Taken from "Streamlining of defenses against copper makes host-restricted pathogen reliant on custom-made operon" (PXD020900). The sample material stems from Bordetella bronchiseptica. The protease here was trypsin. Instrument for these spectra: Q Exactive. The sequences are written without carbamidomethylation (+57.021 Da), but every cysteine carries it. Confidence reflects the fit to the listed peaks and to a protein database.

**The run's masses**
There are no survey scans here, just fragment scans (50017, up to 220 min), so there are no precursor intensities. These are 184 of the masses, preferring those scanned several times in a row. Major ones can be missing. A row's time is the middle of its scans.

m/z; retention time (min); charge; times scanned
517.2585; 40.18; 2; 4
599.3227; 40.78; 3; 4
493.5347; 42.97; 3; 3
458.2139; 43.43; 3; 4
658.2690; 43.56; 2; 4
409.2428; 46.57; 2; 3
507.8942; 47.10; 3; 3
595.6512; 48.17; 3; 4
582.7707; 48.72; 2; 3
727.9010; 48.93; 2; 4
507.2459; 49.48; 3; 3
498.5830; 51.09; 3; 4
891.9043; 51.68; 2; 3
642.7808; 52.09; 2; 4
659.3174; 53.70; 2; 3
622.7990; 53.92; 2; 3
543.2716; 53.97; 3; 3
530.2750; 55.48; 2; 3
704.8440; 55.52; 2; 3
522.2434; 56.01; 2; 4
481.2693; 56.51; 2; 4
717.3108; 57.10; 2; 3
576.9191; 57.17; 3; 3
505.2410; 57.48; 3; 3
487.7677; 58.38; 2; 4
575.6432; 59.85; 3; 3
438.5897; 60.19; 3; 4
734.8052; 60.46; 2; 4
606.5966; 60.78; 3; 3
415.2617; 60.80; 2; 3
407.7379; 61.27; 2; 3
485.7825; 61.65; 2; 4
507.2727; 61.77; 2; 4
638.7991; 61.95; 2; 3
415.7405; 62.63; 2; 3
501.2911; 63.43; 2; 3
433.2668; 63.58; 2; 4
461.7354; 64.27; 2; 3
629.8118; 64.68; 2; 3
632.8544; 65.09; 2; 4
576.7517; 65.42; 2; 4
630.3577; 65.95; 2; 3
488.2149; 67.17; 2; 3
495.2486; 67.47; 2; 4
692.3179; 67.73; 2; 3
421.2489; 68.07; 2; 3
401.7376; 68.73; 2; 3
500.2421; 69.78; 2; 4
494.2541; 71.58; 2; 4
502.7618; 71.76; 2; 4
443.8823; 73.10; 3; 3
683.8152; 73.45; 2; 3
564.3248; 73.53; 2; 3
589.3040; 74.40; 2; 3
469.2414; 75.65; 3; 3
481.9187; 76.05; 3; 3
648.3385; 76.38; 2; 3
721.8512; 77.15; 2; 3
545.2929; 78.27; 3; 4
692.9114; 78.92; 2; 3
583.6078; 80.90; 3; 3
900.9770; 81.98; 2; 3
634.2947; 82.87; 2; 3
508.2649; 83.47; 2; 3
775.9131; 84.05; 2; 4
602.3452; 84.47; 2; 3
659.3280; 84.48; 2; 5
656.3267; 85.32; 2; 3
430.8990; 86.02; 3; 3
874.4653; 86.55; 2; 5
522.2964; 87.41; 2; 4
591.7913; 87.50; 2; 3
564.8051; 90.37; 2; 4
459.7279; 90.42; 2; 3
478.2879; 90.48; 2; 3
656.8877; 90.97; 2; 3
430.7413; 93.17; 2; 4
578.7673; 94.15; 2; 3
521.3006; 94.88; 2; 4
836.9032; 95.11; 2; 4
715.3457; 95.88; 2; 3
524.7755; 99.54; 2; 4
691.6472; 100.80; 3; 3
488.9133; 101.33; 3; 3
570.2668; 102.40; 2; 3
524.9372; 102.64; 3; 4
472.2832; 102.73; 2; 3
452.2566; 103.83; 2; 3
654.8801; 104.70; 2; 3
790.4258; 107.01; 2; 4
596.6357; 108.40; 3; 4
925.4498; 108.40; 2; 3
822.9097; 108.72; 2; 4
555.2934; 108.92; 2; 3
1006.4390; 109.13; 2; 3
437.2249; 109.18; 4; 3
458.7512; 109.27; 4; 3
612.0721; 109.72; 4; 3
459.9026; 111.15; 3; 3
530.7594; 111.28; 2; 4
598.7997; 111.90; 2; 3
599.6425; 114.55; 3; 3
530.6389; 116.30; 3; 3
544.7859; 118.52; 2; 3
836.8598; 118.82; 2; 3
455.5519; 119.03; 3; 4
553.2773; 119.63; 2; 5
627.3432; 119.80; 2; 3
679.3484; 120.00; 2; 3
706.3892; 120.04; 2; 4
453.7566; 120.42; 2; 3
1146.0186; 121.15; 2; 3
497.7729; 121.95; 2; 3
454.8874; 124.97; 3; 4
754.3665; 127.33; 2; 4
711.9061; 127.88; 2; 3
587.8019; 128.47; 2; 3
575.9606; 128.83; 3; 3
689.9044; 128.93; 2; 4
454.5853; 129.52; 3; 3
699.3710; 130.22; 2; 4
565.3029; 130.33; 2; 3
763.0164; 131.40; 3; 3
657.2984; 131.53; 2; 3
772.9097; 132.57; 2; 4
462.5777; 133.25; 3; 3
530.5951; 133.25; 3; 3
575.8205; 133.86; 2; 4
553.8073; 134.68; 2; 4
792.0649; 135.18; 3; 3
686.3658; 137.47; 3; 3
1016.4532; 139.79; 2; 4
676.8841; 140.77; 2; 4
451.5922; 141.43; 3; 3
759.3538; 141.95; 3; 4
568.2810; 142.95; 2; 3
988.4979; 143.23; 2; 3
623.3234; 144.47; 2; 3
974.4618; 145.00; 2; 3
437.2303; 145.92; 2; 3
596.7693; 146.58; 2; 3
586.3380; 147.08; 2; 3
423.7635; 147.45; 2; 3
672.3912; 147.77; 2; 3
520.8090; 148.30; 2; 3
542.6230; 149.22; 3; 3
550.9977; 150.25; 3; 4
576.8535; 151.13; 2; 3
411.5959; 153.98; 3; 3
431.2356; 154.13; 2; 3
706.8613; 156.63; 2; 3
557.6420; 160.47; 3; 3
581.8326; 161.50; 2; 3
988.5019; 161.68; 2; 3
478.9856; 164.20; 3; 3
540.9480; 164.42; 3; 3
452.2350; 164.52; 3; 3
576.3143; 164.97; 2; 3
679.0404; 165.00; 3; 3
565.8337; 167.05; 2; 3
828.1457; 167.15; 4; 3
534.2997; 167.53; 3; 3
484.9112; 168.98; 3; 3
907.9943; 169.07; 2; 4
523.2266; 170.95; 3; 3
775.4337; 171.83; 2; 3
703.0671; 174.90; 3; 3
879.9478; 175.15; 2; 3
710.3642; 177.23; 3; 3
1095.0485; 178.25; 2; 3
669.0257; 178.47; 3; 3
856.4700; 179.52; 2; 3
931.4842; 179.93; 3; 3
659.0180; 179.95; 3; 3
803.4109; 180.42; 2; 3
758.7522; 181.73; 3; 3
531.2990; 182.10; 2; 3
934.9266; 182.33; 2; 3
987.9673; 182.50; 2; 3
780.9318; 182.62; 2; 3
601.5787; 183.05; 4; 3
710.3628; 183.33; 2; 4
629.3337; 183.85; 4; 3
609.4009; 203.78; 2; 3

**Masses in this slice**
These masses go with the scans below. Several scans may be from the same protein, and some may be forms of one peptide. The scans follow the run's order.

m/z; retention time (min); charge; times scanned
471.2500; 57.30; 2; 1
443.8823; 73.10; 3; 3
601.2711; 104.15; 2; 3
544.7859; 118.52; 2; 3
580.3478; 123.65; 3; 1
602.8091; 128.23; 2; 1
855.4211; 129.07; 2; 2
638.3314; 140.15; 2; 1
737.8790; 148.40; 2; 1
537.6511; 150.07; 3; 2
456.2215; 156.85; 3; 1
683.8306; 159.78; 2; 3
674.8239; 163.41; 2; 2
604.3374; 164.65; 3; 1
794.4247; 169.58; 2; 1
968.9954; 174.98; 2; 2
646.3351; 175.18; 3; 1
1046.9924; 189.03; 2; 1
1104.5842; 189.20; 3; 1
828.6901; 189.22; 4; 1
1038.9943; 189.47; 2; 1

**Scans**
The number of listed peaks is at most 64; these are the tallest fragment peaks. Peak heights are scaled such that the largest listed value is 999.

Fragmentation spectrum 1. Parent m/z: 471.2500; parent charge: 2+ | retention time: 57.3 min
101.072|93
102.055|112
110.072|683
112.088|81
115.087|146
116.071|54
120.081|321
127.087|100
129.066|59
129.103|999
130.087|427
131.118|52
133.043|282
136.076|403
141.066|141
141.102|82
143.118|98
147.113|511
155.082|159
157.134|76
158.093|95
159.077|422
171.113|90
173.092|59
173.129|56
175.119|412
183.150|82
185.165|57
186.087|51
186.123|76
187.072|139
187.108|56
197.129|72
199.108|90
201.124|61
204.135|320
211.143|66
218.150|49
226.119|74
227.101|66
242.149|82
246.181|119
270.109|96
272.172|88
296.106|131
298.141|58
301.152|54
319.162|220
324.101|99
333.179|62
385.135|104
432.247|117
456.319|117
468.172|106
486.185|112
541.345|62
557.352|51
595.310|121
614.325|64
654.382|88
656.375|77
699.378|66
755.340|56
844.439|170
Identified fragments: y1 (147.113); y2 (246.181); y4 (456.319); y8 (844.439); b2 (155.082); b3 (270.109); b4 (385.135); b5 (486.185); y1-18 (129.103); y1-17 (130.087); y6-18 (654.382); b5-18 (468.172); a2 (127.087)
Top candidate: PGDDTPIVK (0.99)

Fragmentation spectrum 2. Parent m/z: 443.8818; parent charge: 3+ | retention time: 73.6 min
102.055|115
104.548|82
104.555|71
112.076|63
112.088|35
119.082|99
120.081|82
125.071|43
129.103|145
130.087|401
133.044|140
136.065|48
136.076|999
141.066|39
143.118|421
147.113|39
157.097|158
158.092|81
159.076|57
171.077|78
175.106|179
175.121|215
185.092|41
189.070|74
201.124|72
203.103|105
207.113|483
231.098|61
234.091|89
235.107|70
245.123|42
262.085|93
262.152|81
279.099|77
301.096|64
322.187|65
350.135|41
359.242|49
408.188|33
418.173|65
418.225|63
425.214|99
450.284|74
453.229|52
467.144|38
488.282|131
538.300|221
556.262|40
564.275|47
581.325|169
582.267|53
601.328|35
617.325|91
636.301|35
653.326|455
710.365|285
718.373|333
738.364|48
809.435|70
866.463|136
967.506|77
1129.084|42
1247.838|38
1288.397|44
Identified fragments: y1 (147.113); y3 (450.284); y4 (581.325); y5 (710.365); y6 (809.435); y7 (866.463); y8 (967.506); y9(2+) (564.275); b2 (203.103); y1-18 (129.103); y1-17 (130.087); y7-17(2+) (425.214); b2-18 (185.092); a2 (175.106); Imm-E (102.055); Imm-R-17 (112.088); Imm-F (120.081); Imm-C(cam) (133.044)
Top candidate: TTCTGVEMFRK (0.99)

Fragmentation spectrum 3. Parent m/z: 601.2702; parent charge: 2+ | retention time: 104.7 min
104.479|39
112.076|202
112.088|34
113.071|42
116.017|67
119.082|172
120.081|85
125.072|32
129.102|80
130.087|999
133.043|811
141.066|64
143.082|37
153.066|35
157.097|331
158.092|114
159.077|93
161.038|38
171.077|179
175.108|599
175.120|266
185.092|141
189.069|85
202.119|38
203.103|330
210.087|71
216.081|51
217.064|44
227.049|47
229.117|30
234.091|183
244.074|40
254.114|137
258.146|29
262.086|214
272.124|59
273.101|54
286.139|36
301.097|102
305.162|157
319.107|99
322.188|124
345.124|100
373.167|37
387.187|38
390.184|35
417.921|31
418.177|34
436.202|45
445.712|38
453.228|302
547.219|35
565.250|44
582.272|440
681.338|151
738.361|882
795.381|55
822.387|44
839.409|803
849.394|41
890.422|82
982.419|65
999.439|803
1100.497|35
Compared with scan 2, the neutral mass is about 128.10 Da lighter. The peaks in common include that scan's b2. Shifted by that mass: that scan's y3 to 322.188 (y2 here), y4 to 453.228 (y3 here), y5 to 582.272 (y4 here), y6 to 681.338 (y5 here), y7 to 738.361 (y6 here).
Identified fragments: y1 (175.120); y2 (322.188); y3 (453.228); y4 (582.272); y5 (681.338); y6 (738.361); y7 (839.409); y8 (999.439); y9 (1100.497); b2 (203.103); y1-17 (158.092); y2-17 (305.162); y3-17 (436.202); y4-17 (565.250); y7-17 (822.387); y8-17 (982.419); b2-18 (185.092); b3-18 (345.124); a2 (175.108); int(GV-28) (129.102); int(TG-18) (141.066); int(GV) (157.097); int(TG) (159.077); int(VE) (229.117); int(TC-28) (234.091); int(TC-18) (244.074); int(TGV) (258.146); int(TC) (262.086); int(GVE) (286.139); int(CTG-18) (301.097); int(CTG) (319.107); int(TGVE) (387.187); int(CTGV) (418.177); Imm-R-17 (112.088); Imm-F (120.081); Imm-C(cam) (133.043)
Top candidate: TTCTGVEMFR (0.99)

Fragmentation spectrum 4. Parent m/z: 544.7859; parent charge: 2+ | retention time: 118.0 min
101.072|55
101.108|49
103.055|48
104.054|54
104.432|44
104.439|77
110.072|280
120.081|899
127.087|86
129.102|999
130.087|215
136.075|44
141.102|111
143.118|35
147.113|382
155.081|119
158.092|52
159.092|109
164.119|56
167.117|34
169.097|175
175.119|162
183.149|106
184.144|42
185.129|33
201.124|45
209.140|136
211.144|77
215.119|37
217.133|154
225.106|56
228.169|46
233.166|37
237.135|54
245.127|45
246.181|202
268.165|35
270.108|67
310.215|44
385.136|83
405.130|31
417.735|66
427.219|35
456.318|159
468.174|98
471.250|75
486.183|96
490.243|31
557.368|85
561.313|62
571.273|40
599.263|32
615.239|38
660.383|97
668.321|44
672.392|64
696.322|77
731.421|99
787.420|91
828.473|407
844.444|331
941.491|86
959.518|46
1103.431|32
Relative to scan 1, this peptide measures about 147.07 Da heavier. The peaks in common include that scan's y1, y2, y4 and y8.
Identified fragments: y1 (147.113); y2 (246.181); y4 (456.318); y5 (557.368); y6 (672.392); y7 (787.420); y8 (844.444); y9 (941.491); y9(2+) (471.250); b2 (245.127); y1-18 (129.102); y1-17 (130.087); y2-18 (228.169); b6-18 (615.239); a2 (217.133); int(PGD) (270.108); int(PIV) (310.215); int(PGDD) (385.136); int(DTPI) (427.219); int(PGDDT) (486.183); Imm-K (101.108); Imm-F (120.081)
Top candidate: FPGDDTPIVK (0.99)

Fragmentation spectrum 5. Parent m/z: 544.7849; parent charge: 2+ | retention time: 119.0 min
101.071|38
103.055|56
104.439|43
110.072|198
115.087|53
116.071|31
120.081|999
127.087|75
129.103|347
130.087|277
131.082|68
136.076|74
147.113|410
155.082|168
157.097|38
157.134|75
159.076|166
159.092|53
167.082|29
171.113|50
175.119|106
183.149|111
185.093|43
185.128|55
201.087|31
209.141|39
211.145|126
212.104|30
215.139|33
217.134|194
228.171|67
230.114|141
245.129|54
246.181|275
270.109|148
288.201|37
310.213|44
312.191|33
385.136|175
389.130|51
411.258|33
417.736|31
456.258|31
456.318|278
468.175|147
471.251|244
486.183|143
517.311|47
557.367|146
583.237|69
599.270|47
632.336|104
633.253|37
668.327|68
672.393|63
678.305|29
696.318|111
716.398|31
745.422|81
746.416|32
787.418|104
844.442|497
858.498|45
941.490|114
The same precursor as scan 4. Shared peaks include that scan's y2, y4, y5, y6, y7, y8, y9 and y9(2+).
Identified fragments: y1 (147.113); y2 (246.181); y4 (456.318); y5 (557.367); y6 (672.393); y7 (787.418); y8 (844.442); y9 (941.490); y9(2+) (471.251); b2 (245.129); b6 (633.253); y1-18 (129.103); y1-17 (130.087); y2-18 (228.171); a2 (217.134); int(PG-28) (127.087); int(PG) (155.082); int(PI-28) (183.149); int(PI) (211.145); int(PGD) (270.109); int(PIV) (310.213); int(TPI) (312.191); int(PGDD) (385.136); int(GDDT) (389.130); int(TPIV) (411.258); int(PGDDT) (486.183); int(PGDDTP) (583.237); Imm-F (120.081)
Top candidate: FPGDDTPIVK (0.99)

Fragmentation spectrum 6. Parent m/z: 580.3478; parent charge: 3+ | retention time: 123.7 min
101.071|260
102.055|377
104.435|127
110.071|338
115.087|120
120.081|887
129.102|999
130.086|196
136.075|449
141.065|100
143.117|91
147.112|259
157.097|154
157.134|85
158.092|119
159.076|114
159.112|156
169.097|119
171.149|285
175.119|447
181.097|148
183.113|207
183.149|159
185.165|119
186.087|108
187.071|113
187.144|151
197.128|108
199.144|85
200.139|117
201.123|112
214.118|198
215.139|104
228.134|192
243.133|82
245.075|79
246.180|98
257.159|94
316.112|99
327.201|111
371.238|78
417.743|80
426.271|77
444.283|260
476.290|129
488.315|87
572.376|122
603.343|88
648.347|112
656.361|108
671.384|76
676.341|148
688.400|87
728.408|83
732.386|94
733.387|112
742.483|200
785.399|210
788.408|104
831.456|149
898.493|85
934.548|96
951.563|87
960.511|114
Identified fragments: y1 (147.112); y2 (246.180); y4 (444.283); y5 (572.376); y7 (742.483); b6 (656.361); b7 (785.399); b8 (898.493); y1-18 (129.102); y1-17 (130.086); y4-18 (426.271); b13-17(2+) (688.400); Imm-E (102.055)
Top candidate: KVGEEIEIVGIKPTVK (0.99)

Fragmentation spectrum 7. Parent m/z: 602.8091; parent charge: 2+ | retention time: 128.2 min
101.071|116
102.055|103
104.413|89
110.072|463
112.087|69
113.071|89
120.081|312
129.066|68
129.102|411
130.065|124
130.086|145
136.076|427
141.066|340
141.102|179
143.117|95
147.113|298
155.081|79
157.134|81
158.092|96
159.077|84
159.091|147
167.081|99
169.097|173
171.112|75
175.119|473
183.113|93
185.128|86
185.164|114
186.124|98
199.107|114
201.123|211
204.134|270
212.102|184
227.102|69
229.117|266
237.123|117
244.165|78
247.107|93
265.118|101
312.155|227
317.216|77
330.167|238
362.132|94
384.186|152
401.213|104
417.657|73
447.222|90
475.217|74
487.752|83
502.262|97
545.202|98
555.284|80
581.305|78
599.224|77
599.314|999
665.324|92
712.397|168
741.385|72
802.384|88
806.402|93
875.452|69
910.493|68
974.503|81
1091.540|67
Identified fragments: y1 (175.119); y3 (401.213); y4 (502.262); y5 (599.314); y6 (712.397); y7 (875.452); y9 (1091.540); b2 (229.117); b3 (330.167); y1-17 (158.092); y3-17 (384.186); y5-18 (581.305); b3-18 (312.155); b4-18 (475.217); a2 (201.123); Imm-E (102.055); Imm-R-17 (112.087); Imm-Y (136.076)
Top candidate: LDTYIPTPER (0.90)

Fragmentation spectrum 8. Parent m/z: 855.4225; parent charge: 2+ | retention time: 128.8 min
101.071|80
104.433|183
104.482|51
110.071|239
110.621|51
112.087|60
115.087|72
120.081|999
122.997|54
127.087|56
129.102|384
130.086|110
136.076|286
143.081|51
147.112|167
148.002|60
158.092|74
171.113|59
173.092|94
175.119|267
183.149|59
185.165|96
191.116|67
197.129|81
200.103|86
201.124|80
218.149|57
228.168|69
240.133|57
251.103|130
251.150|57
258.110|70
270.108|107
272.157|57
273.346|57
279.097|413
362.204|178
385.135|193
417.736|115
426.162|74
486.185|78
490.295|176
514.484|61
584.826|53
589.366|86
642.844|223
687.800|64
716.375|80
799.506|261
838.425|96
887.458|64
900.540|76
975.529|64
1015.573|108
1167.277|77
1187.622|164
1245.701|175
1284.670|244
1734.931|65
Identified fragments: y1 (147.112); y2 (218.149); y4 (362.204); y5 (490.295); y6 (589.366); y8 (799.506); y9 (900.540); y10 (1015.573); y12 (1187.622); y13 (1284.670); y13(2+) (642.844); y14(2+) (716.375); b2 (279.097); b3 (426.162); y1-18 (129.102); y1-17 (130.086); y2-17 (201.124); a2 (251.103); int(VK) (228.168); int(PGD) (270.108); int(PGDD) (385.135); int(PGDDT) (486.185); Imm-F (120.081); Imm-Y (136.076)
Top candidate: YDFPGDDTPIVKGSAK (0.99)

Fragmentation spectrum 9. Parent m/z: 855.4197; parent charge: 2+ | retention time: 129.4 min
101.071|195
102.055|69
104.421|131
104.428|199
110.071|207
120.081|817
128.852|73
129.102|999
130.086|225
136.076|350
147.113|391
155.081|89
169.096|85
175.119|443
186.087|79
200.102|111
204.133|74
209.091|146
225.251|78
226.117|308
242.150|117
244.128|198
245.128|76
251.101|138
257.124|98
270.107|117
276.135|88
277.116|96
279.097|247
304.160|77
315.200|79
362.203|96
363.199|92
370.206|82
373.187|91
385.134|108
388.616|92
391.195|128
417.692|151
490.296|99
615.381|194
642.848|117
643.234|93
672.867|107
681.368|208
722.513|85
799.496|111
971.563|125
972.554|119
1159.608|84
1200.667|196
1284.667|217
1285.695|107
Same precursor as scan 8. Recurring here: scan 8's b2, y1, y4, y5, y8, y13 and y13(2+).
Identified fragments: y1 (147.113); y4 (362.203); y5 (490.296); y8 (799.496); y13 (1284.667); y13(2+) (642.848); b2 (279.097); y1-18 (129.102); y1-17 (130.086); a2 (251.101); int(PGD) (270.107); int(PGDD) (385.134); Imm-F (120.081); Imm-Y (136.076)
Top candidate: YDFPGDDTPIVKGSAK (0.90)

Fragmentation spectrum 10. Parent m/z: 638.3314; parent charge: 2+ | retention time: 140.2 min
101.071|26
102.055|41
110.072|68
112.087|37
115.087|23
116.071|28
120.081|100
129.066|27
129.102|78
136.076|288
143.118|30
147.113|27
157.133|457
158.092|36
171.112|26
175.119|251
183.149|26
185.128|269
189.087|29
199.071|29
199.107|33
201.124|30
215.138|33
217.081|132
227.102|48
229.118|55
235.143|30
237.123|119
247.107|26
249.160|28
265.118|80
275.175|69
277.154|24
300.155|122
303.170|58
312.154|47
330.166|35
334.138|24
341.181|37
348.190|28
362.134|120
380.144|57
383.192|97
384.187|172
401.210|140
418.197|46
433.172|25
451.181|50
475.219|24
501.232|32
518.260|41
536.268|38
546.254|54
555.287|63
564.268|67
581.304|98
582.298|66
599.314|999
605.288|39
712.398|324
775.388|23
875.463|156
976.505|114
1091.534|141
Against scan 7, the neutral mass is about 71.04 Da heavier. The peaks in common include that scan's y1, y5, y6 and y9. Moved by the same mass: that scan's b2 to 300.155 (b3 here).
Identified fragments: y1 (175.119); y5 (599.314); y6 (712.398); y8 (976.505); y9 (1091.534); b2 (185.128); b3 (300.155); b5 (564.268); y1-17 (158.092); y3-17 (384.187); y5-18 (581.304); y6-17(2+) (348.190); b4-18 (383.192); b5-18 (546.254); a2 (157.133); a5 (536.268); int(PT-28) (171.112); int(DT-28) (189.087); int(DT-18) (199.071); int(PT) (199.107); int(LD-28) (201.124); int(DT) (217.081); int(PE) (227.102); int(LD) (229.118); int(TY-28) (237.123); int(TY-18) (247.107); int(YI-28) (249.160); int(TY) (265.118); int(YI) (277.154); int(LDT-18) (312.154); int(LDT) (330.166); int(DTY-18) (362.134); int(DTY) (380.144); Imm-E (102.055); Imm-R-17 (112.087); Imm-Y (136.076)
Top candidate: ALDTYIPTPER (0.99)

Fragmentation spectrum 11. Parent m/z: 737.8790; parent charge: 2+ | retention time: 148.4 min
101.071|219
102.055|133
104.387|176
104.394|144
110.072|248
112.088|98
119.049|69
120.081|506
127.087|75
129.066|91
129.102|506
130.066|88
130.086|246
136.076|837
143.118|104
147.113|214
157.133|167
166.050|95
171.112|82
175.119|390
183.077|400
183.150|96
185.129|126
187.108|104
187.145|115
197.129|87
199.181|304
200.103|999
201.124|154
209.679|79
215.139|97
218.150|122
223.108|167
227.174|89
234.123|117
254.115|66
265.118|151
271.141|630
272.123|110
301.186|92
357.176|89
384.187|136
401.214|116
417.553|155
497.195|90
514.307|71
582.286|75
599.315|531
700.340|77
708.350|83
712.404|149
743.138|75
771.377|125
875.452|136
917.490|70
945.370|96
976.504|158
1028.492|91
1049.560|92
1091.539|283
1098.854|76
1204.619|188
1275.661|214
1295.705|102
Compared with scan 10, this peptide measures about 199.10 Da heavier. The peaks in common include scan 10's y1, y5, y6, y8 and y9.
Identified fragments: y1 (175.119); y3 (401.214); y5 (599.315); y6 (712.404); y8 (976.504); y9 (1091.539); y10 (1204.619); y11 (1275.661); b2 (200.103); b3 (271.141); y3-17 (384.187); b2-17 (183.077); b3-17 (254.115); b6-18 (582.286); int(AL-28) (157.133); int(AL) (185.129); int(TY) (265.118); Imm-Q (101.071); Imm-E (102.055); Imm-R-17 (112.088); Imm-Y (136.076)
Top candidate: AQALDTYIPTPER (0.99)

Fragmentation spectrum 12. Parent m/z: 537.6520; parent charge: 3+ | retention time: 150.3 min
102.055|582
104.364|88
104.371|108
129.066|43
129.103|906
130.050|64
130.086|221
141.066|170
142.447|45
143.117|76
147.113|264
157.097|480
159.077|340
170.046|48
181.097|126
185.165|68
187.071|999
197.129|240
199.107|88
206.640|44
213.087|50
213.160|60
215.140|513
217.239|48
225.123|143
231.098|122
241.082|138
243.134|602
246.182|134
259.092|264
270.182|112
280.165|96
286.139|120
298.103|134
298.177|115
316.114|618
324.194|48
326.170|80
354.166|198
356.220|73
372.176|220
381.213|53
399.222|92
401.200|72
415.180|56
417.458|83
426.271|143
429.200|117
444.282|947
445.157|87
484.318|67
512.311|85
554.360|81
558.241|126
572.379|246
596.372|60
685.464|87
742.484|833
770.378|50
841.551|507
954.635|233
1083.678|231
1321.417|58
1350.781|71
Against scan 6, this peptide measures about 128.09 Da lighter. The peaks in common include scan 6's y1, y2, y4, y5 and y7.
Identified fragments: y1 (147.113); y2 (246.182); y4 (444.282); y5 (572.379); y6 (685.464); y7 (742.484); y8 (841.551); y9 (954.635); y10 (1083.678); b2 (157.097); b3 (286.139); b4 (415.180); y1-17 (130.086); y4-18 (426.271); a2 (129.103); int(GE-28) (159.077); int(PT-18) (181.097); int(IV-28) (185.165); int(GE) (187.071); int(PT) (199.107); int(IV) (213.160); int(EI-28) (215.140); int(EI-18) (225.123); int(EE-28) (231.098); int(EE-18) (241.082); int(EI) (243.134); int(EE) (259.092); int(IVG) (270.182); int(PTV-18) (280.165); int(GEE-18) (298.103); int(PTV) (298.177); int(GEE) (316.114); int(EEI-18) (354.166); int(IEI) (356.220); int(EEI) (372.176); int(EIVG) (399.222); int(GEEI) (429.200); Imm-E (102.055)
Top candidate: VGEEIEIVGIKPTVK (0.99)

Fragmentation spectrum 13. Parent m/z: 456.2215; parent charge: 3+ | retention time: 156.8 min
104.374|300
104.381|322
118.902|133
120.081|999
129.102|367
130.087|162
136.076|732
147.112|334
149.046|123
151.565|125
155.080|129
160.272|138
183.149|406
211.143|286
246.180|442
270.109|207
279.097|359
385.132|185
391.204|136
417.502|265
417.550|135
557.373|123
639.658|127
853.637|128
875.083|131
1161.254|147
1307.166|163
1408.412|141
Against scan 4, the neutral mass is about 278.09 Da heavier. Recurring here: scan 4's y1, y2 and y5.
Identified fragments: y1 (147.112); y2 (246.180); y5 (557.373); b2 (279.097); y1-18 (129.102); y1-17 (130.087); int(PG) (155.080); int(PI-28) (183.149); int(PI) (211.143); int(PGD) (270.109); Imm-F (120.081); Imm-Y (136.076)
Top candidate: YDFPGDDTPIVK (0.90)

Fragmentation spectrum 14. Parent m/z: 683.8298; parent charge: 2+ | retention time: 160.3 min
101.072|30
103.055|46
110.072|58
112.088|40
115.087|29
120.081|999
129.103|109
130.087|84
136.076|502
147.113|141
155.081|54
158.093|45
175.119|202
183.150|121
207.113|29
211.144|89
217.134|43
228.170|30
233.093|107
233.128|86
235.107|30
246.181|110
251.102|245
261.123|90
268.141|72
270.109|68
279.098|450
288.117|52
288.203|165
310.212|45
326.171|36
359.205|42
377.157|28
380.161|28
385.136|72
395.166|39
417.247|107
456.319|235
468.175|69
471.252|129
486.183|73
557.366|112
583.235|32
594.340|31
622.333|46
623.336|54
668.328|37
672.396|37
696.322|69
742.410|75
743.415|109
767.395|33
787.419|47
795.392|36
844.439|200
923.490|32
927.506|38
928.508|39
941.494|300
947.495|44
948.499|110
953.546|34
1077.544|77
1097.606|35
Same neutral mass as scan 13, at another charge, but 3 min later. Recurring here: that scan's b2, y1, y2 and y5.
Identified fragments: y1 (147.113); y2 (246.181); y4 (456.319); y5 (557.366); y6 (672.396); y7 (787.419); y8 (844.439); y9 (941.494); y9(2+) (471.252); b2 (279.098); y1-18 (129.103); y1-17 (130.087); y2-18 (228.170); y9-18 (923.490); a2 (251.102); int(PG) (155.081); int(PI-28) (183.150); int(PI) (211.144); int(PGD) (270.109); int(PIV) (310.212); int(PGDD) (385.136); int(PGDDT) (486.183); int(PGDDTP) (583.235); Imm-F (120.081); Imm-Y (136.076)
Top candidate: YDFPGDDTPIVK (0.99)

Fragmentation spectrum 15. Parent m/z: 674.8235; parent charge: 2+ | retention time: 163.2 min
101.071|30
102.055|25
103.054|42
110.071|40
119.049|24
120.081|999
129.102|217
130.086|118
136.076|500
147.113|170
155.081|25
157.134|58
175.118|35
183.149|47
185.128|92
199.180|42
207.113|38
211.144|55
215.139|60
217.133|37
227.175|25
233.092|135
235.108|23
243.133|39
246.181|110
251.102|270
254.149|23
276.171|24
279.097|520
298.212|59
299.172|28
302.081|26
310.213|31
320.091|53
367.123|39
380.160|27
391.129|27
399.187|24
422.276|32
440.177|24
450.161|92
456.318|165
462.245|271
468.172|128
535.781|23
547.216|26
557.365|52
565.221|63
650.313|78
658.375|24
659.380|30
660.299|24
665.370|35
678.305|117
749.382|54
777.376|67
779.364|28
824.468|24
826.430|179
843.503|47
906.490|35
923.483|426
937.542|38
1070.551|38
Identified fragments: y1 (147.113); y2 (246.181); y4 (456.318); y5 (557.365); y8 (826.430); y9 (923.483); y9(2+) (462.245); y10 (1070.551); y10(2+) (535.781); b2 (279.097); y1-18 (129.102); y1-17 (130.086); a2 (251.102); int(PG) (155.081); int(PI-28) (183.149); int(PI) (211.144); int(PIV) (310.213); int(PGD[Dehydrated]D) (367.123); int(PGD[Dehydrated]DT) (468.172); Imm-F (120.081); Imm-Y (136.076)
Top candidate: YDFPGD[Dehydrated]DTPIVK (0.45); YDFPGDD[Dehydrated]TPIVK (0.45)
The site of the modification is ambiguous.

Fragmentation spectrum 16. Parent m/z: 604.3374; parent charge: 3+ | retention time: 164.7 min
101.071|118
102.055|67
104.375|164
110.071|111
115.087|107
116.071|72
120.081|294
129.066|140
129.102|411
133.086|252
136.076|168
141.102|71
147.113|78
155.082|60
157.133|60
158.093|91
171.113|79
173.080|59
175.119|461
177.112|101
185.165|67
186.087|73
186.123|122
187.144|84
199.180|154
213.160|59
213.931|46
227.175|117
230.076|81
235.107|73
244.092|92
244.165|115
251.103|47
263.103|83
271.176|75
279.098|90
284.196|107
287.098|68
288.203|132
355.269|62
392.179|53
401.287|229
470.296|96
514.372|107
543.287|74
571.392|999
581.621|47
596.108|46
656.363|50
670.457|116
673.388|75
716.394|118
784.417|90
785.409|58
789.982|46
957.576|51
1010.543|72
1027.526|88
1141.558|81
Identified fragments: y1 (175.119); y2 (288.203); y3 (401.287); y4 (514.372); y5 (571.392); y6 (670.457); y15(2+) (785.409); b3 (355.269); b4 (470.296); b6 (656.363); b7 (784.417); b11 (1141.558); y1-17 (158.093); y2-17 (271.176); y10-17 (1010.543); int(AGD) (244.092); int(GIL) (284.196); int(GDN) (287.098); Imm-Q (101.071)
Top candidate: KLLDQ[Deamidated]GQAGDNVGILLR (0.75); KLLDQGQ[Deamidated]AGDNVGILLR (0.15)
The site of the modification is ambiguous.

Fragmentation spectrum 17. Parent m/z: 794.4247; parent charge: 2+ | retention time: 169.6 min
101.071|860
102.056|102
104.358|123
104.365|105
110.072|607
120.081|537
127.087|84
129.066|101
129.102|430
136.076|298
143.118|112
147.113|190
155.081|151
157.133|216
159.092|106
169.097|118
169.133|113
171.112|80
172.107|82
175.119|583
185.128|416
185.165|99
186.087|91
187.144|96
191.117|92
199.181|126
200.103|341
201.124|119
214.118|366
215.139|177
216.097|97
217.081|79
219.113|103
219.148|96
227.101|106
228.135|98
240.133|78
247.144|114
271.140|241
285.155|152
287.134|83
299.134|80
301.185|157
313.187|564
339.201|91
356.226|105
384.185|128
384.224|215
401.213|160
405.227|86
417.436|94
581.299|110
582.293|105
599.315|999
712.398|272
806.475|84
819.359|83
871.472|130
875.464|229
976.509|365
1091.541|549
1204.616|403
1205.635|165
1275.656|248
Compared with scan 11, this peptide measures about 113.09 Da heavier. Shared peaks include scan 11's y1, y3, y5, y6, y8, y9, y10 and y11. Moved by the same mass: scan 11's b2 to 313.187 (b3 here), b3 to 384.224 (b4 here).
Identified fragments: y1 (175.119); y3 (401.213); y5 (599.315); y6 (712.398); y7 (875.464); y8 (976.509); y9 (1091.541); y10 (1204.616); y11 (1275.656); b2 (185.128); b3 (313.187); b4 (384.224); y2-17 (287.134); y3-17 (384.185); y5-18 (581.299); y5-17 (582.293); a2 (157.133); a4 (356.226); int(AQ-28) (172.107); int(AQ) (200.103); int(DT) (217.081); int(PE) (227.101); int(AQA) (271.140); Imm-Q (101.071); Imm-E (102.056); Imm-Y (136.076)
Top candidate: LAQALDTYIPTPER (0.99)

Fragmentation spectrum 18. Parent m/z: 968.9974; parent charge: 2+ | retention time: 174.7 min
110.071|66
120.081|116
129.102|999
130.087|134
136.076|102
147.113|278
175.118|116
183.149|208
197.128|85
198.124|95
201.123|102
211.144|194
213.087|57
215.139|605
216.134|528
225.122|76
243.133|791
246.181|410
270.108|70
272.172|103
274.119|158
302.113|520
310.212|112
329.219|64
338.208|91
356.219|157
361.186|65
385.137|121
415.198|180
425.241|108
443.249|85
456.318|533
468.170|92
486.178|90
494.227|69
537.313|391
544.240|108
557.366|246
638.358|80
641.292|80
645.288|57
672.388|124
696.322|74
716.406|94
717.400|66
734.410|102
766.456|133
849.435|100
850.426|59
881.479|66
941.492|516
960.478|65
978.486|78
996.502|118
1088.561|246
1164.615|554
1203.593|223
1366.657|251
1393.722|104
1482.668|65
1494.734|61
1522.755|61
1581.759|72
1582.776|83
Compared with scan 14, this peptide measures about 570.34 Da heavier. Recurring here: that scan's y1, y2, y4, y5, y6 and y9. Moved by the same mass: that scan's b2 to 849.435 (b7 here).
Identified fragments: y1 (147.113); y2 (246.181); y4 (456.318); y5 (557.366); y6 (672.388); y9 (941.492); y10 (1088.561); y11 (1203.593); y12 (1366.657); y13 (1494.734); b2 (243.133); b3 (356.219); b4 (443.249); b6 (734.410); b7 (849.435); b8 (996.502); y1-18 (129.102); y1-17 (130.087); b2-18 (225.122); b3-18 (338.208); b4-18 (425.241); b8-18 (978.486); a2 (215.139); precursor-17(2+) (960.478); int(PI-28) (183.149); int(SK-18) (198.124); int(LS) (201.123); int(PI) (211.144); int(SK) (216.134); int(PGD) (270.108); int(PIV) (310.212); int(LSK) (329.219); int(PGDD) (385.137); int(SKYD) (494.227); Imm-F (120.081); Imm-Y (136.076)
Top candidate: ELLSKYDFPGDDTPIVK (0.99)

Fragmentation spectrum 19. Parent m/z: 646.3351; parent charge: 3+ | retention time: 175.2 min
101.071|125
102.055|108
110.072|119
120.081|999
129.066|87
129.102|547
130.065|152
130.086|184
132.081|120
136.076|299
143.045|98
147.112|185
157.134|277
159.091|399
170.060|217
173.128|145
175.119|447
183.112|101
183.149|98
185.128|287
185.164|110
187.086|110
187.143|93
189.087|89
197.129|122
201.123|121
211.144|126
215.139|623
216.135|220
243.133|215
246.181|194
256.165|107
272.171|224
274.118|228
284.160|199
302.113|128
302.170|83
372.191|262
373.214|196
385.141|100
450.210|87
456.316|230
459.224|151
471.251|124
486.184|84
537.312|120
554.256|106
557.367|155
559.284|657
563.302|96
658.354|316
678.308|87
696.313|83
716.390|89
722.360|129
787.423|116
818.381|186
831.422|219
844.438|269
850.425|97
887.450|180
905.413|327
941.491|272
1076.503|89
The same neutral mass as scan 18, in a different charge state and at about the same time. Shared peaks include that scan's b2, y1, y2, y4, y5 and y9.
Identified fragments: y1 (147.112); y2 (246.181); y4 (456.316); y5 (557.367); y7 (787.423); y8 (844.438); y9 (941.491); y9(2+) (471.251); b2 (243.133); y1-18 (129.102); y1-17 (130.086); b6-18 (716.390); b7-18 (831.422); a1 (102.055); a2 (215.139); int(PGDDT) (486.184); int(KYDF) (554.256); Imm-F (120.081); Imm-Y (136.076)
Top candidate: ELLSKYDFPGDDTPIVK (0.99)

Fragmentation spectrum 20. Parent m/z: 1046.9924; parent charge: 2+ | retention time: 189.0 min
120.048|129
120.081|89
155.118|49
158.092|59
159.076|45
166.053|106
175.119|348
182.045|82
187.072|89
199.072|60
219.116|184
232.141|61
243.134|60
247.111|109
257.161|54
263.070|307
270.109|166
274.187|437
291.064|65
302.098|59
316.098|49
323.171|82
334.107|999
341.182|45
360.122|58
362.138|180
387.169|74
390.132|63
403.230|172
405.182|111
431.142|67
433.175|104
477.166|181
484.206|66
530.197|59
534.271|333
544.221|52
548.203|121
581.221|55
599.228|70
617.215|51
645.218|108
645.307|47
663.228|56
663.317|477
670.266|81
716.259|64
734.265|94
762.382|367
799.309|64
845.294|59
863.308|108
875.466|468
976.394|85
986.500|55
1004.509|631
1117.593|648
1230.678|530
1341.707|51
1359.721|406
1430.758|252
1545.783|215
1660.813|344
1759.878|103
Identified fragments: y1 (175.119); y2 (274.187); y3 (403.230); y4 (534.271); y5 (663.317); y6 (762.382); y7 (875.466); y8 (1004.509); y9 (1117.593); y10 (1230.678); y11 (1359.721); y12 (1430.758); y13 (1545.783); y14 (1660.813); y15 (1759.878); b2 (187.072); b3 (334.107); b4 (433.175); b5 (548.203); b6 (663.228); b7 (734.265); b8 (863.308); b9 (976.394); y1-17 (158.092); y2-17 (257.161); y5-18 (645.307); y8-18 (986.500); y11-18 (1341.707); b3-64 (270.109); b3-18 (316.098); b5-64 (484.206); b5-18 (530.197); b6-64 (599.228); b6-18 (645.218); b7-64 (670.266); b7-18 (716.259); b8-64 (799.309); b8-18 (845.294); a2 (159.076); a4 (405.182); int(M[Oxidation]V-28) (219.116); int(EL) (243.134); int(M[Oxidation]V) (247.111); int(DM[Oxidation]) (263.070); int(DDA) (302.098); int(DM[Oxidation]V) (362.138); int(EME) (390.132); int(DDAE) (431.142); int(DM[Oxidation]VD) (477.166)
Top candidate: ADM[Oxidation]VDDAELLELVEMEVR (0.99)

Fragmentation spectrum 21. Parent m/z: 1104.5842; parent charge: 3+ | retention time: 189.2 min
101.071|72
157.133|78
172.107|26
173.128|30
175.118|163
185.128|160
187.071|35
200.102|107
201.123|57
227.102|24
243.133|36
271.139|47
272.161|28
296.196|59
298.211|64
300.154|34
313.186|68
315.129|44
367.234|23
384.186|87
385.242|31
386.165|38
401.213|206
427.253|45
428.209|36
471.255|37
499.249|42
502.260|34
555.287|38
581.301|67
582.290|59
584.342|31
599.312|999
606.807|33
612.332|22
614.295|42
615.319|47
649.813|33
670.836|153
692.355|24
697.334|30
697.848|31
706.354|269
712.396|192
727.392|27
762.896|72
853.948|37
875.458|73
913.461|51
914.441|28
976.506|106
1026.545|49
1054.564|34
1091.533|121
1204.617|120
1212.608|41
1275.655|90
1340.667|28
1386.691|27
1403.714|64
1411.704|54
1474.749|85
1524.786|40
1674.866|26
Relative to scan 17, this peptide measures about 1723.90 Da heavier. Shared peaks include scan 17's y1, y3, y6, y7, y8, y9, y10 and y11.
Identified fragments: y1 (175.118); y3 (401.213); y4 (502.260); y6 (712.396); y7 (875.458); y8 (976.506); y9 (1091.533); y10 (1204.617); y11 (1275.655); y12 (1403.714); y13 (1474.749); y15 (1674.866); b2 (185.128); b3 (298.211); b4 (427.253); b7 (727.392); b9 (913.461); b10 (1026.545); b12 (1212.608); b12(2+) (606.807); b13 (1340.667); b13(2+) (670.836); b14 (1411.704); b14(2+) (706.354); b15 (1524.786); b15(2+) (762.896); b21(2+) (1054.564); y3-17 (384.186); y5-17 (582.290); y12-17 (1386.691); b14-17(2+) (697.848); b17-18(2+) (853.948); a2 (157.133); int(QA-28) (172.107); int(LS-28) (173.128); int(EG) (187.071); int(QA) (200.102); int(LS) (201.123); int(PE) (227.102); int(LE) (243.133); int(AQA) (271.139); int(SLA) (272.161); int(LEG) (300.154); int(QAI) (313.186); int(GEQ) (315.129); int(AILS) (385.242); int(GEQA) (386.165); int(LGEQ) (428.209); Imm-Q (101.071)
Top candidate: LALEGDKGELGEQAILSLAQALDTYIPTPER (0.99)

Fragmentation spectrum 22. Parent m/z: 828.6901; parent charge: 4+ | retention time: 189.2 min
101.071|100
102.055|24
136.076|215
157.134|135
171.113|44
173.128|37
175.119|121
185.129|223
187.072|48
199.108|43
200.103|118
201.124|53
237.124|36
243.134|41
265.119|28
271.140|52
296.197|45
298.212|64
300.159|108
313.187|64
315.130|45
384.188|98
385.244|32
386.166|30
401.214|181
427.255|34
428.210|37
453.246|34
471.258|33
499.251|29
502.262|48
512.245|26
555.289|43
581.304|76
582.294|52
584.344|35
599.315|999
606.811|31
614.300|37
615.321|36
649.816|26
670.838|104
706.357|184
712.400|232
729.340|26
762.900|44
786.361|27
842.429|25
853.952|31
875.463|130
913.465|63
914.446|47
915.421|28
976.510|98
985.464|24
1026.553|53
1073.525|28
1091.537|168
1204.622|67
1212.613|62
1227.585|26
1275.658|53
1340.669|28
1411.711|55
Same neutral mass as scan 21, in a different charge state and at about the same time. Recurring here: scan 21's y3, y4, y6, y7, y8, y9, y10 and y11.
Identified fragments: y1 (175.119); y3 (401.214); y4 (502.262); y5(2+) (300.159); y6 (712.400); y7 (875.463); y8 (976.510); y9 (1091.537); y10 (1204.622); y11 (1275.658); b2 (185.129); b3 (298.212); b4 (427.255); b9 (913.465); b10 (1026.553); b12 (1212.613); b12(2+) (606.811); b13 (1340.669); b13(2+) (670.838); b14 (1411.711); b14(2+) (706.357); b15(2+) (762.900); y3-17 (384.188); y5-17 (582.294); y9-18 (1073.525); b17-18(2+) (853.952); a2 (157.134); int(LG) (171.113); int(LS-28) (173.128); int(EG) (187.072); int(PT) (199.108); int(QA) (200.103); int(LS) (201.124); int(TY-28) (237.124); int(LE) (243.134); int(TY) (265.119); int(AQA) (271.140); int(QAI) (313.187); int(GEQ) (315.130); int(AILS) (385.244); int(GEQA) (386.166); Imm-Q (101.071); Imm-E (102.055); Imm-Y (136.076)
Top candidate: LALEGDKGELGEQAILSLAQALDTYIPTPER (0.99)

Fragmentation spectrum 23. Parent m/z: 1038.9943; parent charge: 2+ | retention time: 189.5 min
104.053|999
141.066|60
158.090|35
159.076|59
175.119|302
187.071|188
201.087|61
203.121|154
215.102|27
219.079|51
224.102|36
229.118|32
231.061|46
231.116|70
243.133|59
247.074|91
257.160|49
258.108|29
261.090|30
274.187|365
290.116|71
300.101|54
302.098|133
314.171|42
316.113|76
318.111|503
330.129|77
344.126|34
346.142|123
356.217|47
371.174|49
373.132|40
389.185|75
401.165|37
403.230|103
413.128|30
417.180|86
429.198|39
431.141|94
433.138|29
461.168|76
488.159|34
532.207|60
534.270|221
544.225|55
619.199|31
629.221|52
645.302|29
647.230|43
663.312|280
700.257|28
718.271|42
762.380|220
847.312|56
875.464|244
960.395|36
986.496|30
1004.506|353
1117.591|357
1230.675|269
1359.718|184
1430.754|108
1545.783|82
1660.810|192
Against scan 20, this peptide measures about 16.00 Da lighter. Shared peaks include scan 20's y7, y8, y9, y10, y11, y12, y13 and y14. Shifted by that mass: that scan's b3 to 318.111, b4 to 417.180, b5 to 532.207, b6 to 647.230, b7 to 718.271.
Identified fragments: y1 (175.119); y2 (274.187); y3 (403.230); y4 (534.270); y5 (663.312); y6 (762.380); y7 (875.464); y8 (1004.506); y9 (1117.591); y10 (1230.675); y11 (1359.718); y12 (1430.754); y13 (1545.783); y14 (1660.810); b2 (187.071); b3 (318.111); b4 (417.180); b5 (532.207); b6 (647.230); b7 (718.271); b8 (847.312); b9 (960.395); y1-17 (158.090); y2-17 (257.160); y5-18 (645.302); y8-18 (986.496); b3-18 (300.101); b6-18 (629.221); b7-18 (700.257); a2 (159.076); a3 (290.116); a4 (389.185); int(AE) (201.087); int(MV-28) (203.121); int(VD) (215.102); int(DM-28) (219.079); int(VE) (229.118); int(DD) (231.061); int(MV) (231.116); int(EL) (243.133); int(DM) (247.074); int(EM) (261.090); int(DDA) (302.098); int(AEL) (314.171); int(DAE) (316.113); int(VDD) (330.129); int(DMV) (346.142); int(ELL) (356.217); int(VDDA) (401.165); int(DAEL) (429.198); int(DDAE) (431.141); int(DMVD) (461.168); Imm-M (104.053)
Top candidate: ADMVDDAELLELVEMEVR (0.99)

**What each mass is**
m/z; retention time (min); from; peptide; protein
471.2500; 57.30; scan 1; PGDDTPIVK; tuf1
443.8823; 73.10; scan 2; TTCTGVEMFRK; tuf1
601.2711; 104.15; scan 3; TTCTGVEMFR; tuf1
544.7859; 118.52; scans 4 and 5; FPGDDTPIVK; tuf1
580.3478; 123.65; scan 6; KVGEEIEIVGIKPTVK; tuf1
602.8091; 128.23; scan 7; LDTYIPTPER; tuf1
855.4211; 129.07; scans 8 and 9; YDFPGDDTPIVKGSAK; tuf1
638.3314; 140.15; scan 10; ALDTYIPTPER; tuf1
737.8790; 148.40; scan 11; AQALDTYIPTPER; tuf1
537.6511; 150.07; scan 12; VGEEIEIVGIKPTVK; tuf1
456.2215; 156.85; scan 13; YDFPGDDTPIVK; tuf1
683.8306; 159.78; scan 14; YDFPGDDTPIVK; tuf1
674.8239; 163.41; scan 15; YDFPGD[Dehydrated]DTPIVK (site uncertain); tuf1
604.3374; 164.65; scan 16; KLLDQ[Deamidated]GQAGDNVGILLR (site uncertain); tuf1
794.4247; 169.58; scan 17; LAQALDTYIPTPER; tuf1
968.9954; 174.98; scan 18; ELLSKYDFPGDDTPIVK; tuf1
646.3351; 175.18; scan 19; ELLSKYDFPGDDTPIVK; tuf1
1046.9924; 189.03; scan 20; ADM[Oxidation]VDDAELLELVEMEVR; tuf1
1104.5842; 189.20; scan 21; LALEGDKGELGEQAILSLAQALDTYIPTPER; tuf1
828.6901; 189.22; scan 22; LALEGDKGELGEQAILSLAQALDTYIPTPER; tuf1
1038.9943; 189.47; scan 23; ADMVDDAELLELVEMEVR; tuf1

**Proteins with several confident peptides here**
- Scans 1, 2, 3, 4, 5, 6, 7, 8, 9, 10, 11, 12, 13, 14, 15, 16, 17, 18, 19, 20, 21, 22 and 23: 16 peptides of Elongation factor Tu (tuf1, Q79G84). These scans cover residues 138-207 and 240-282 of its 396 residues.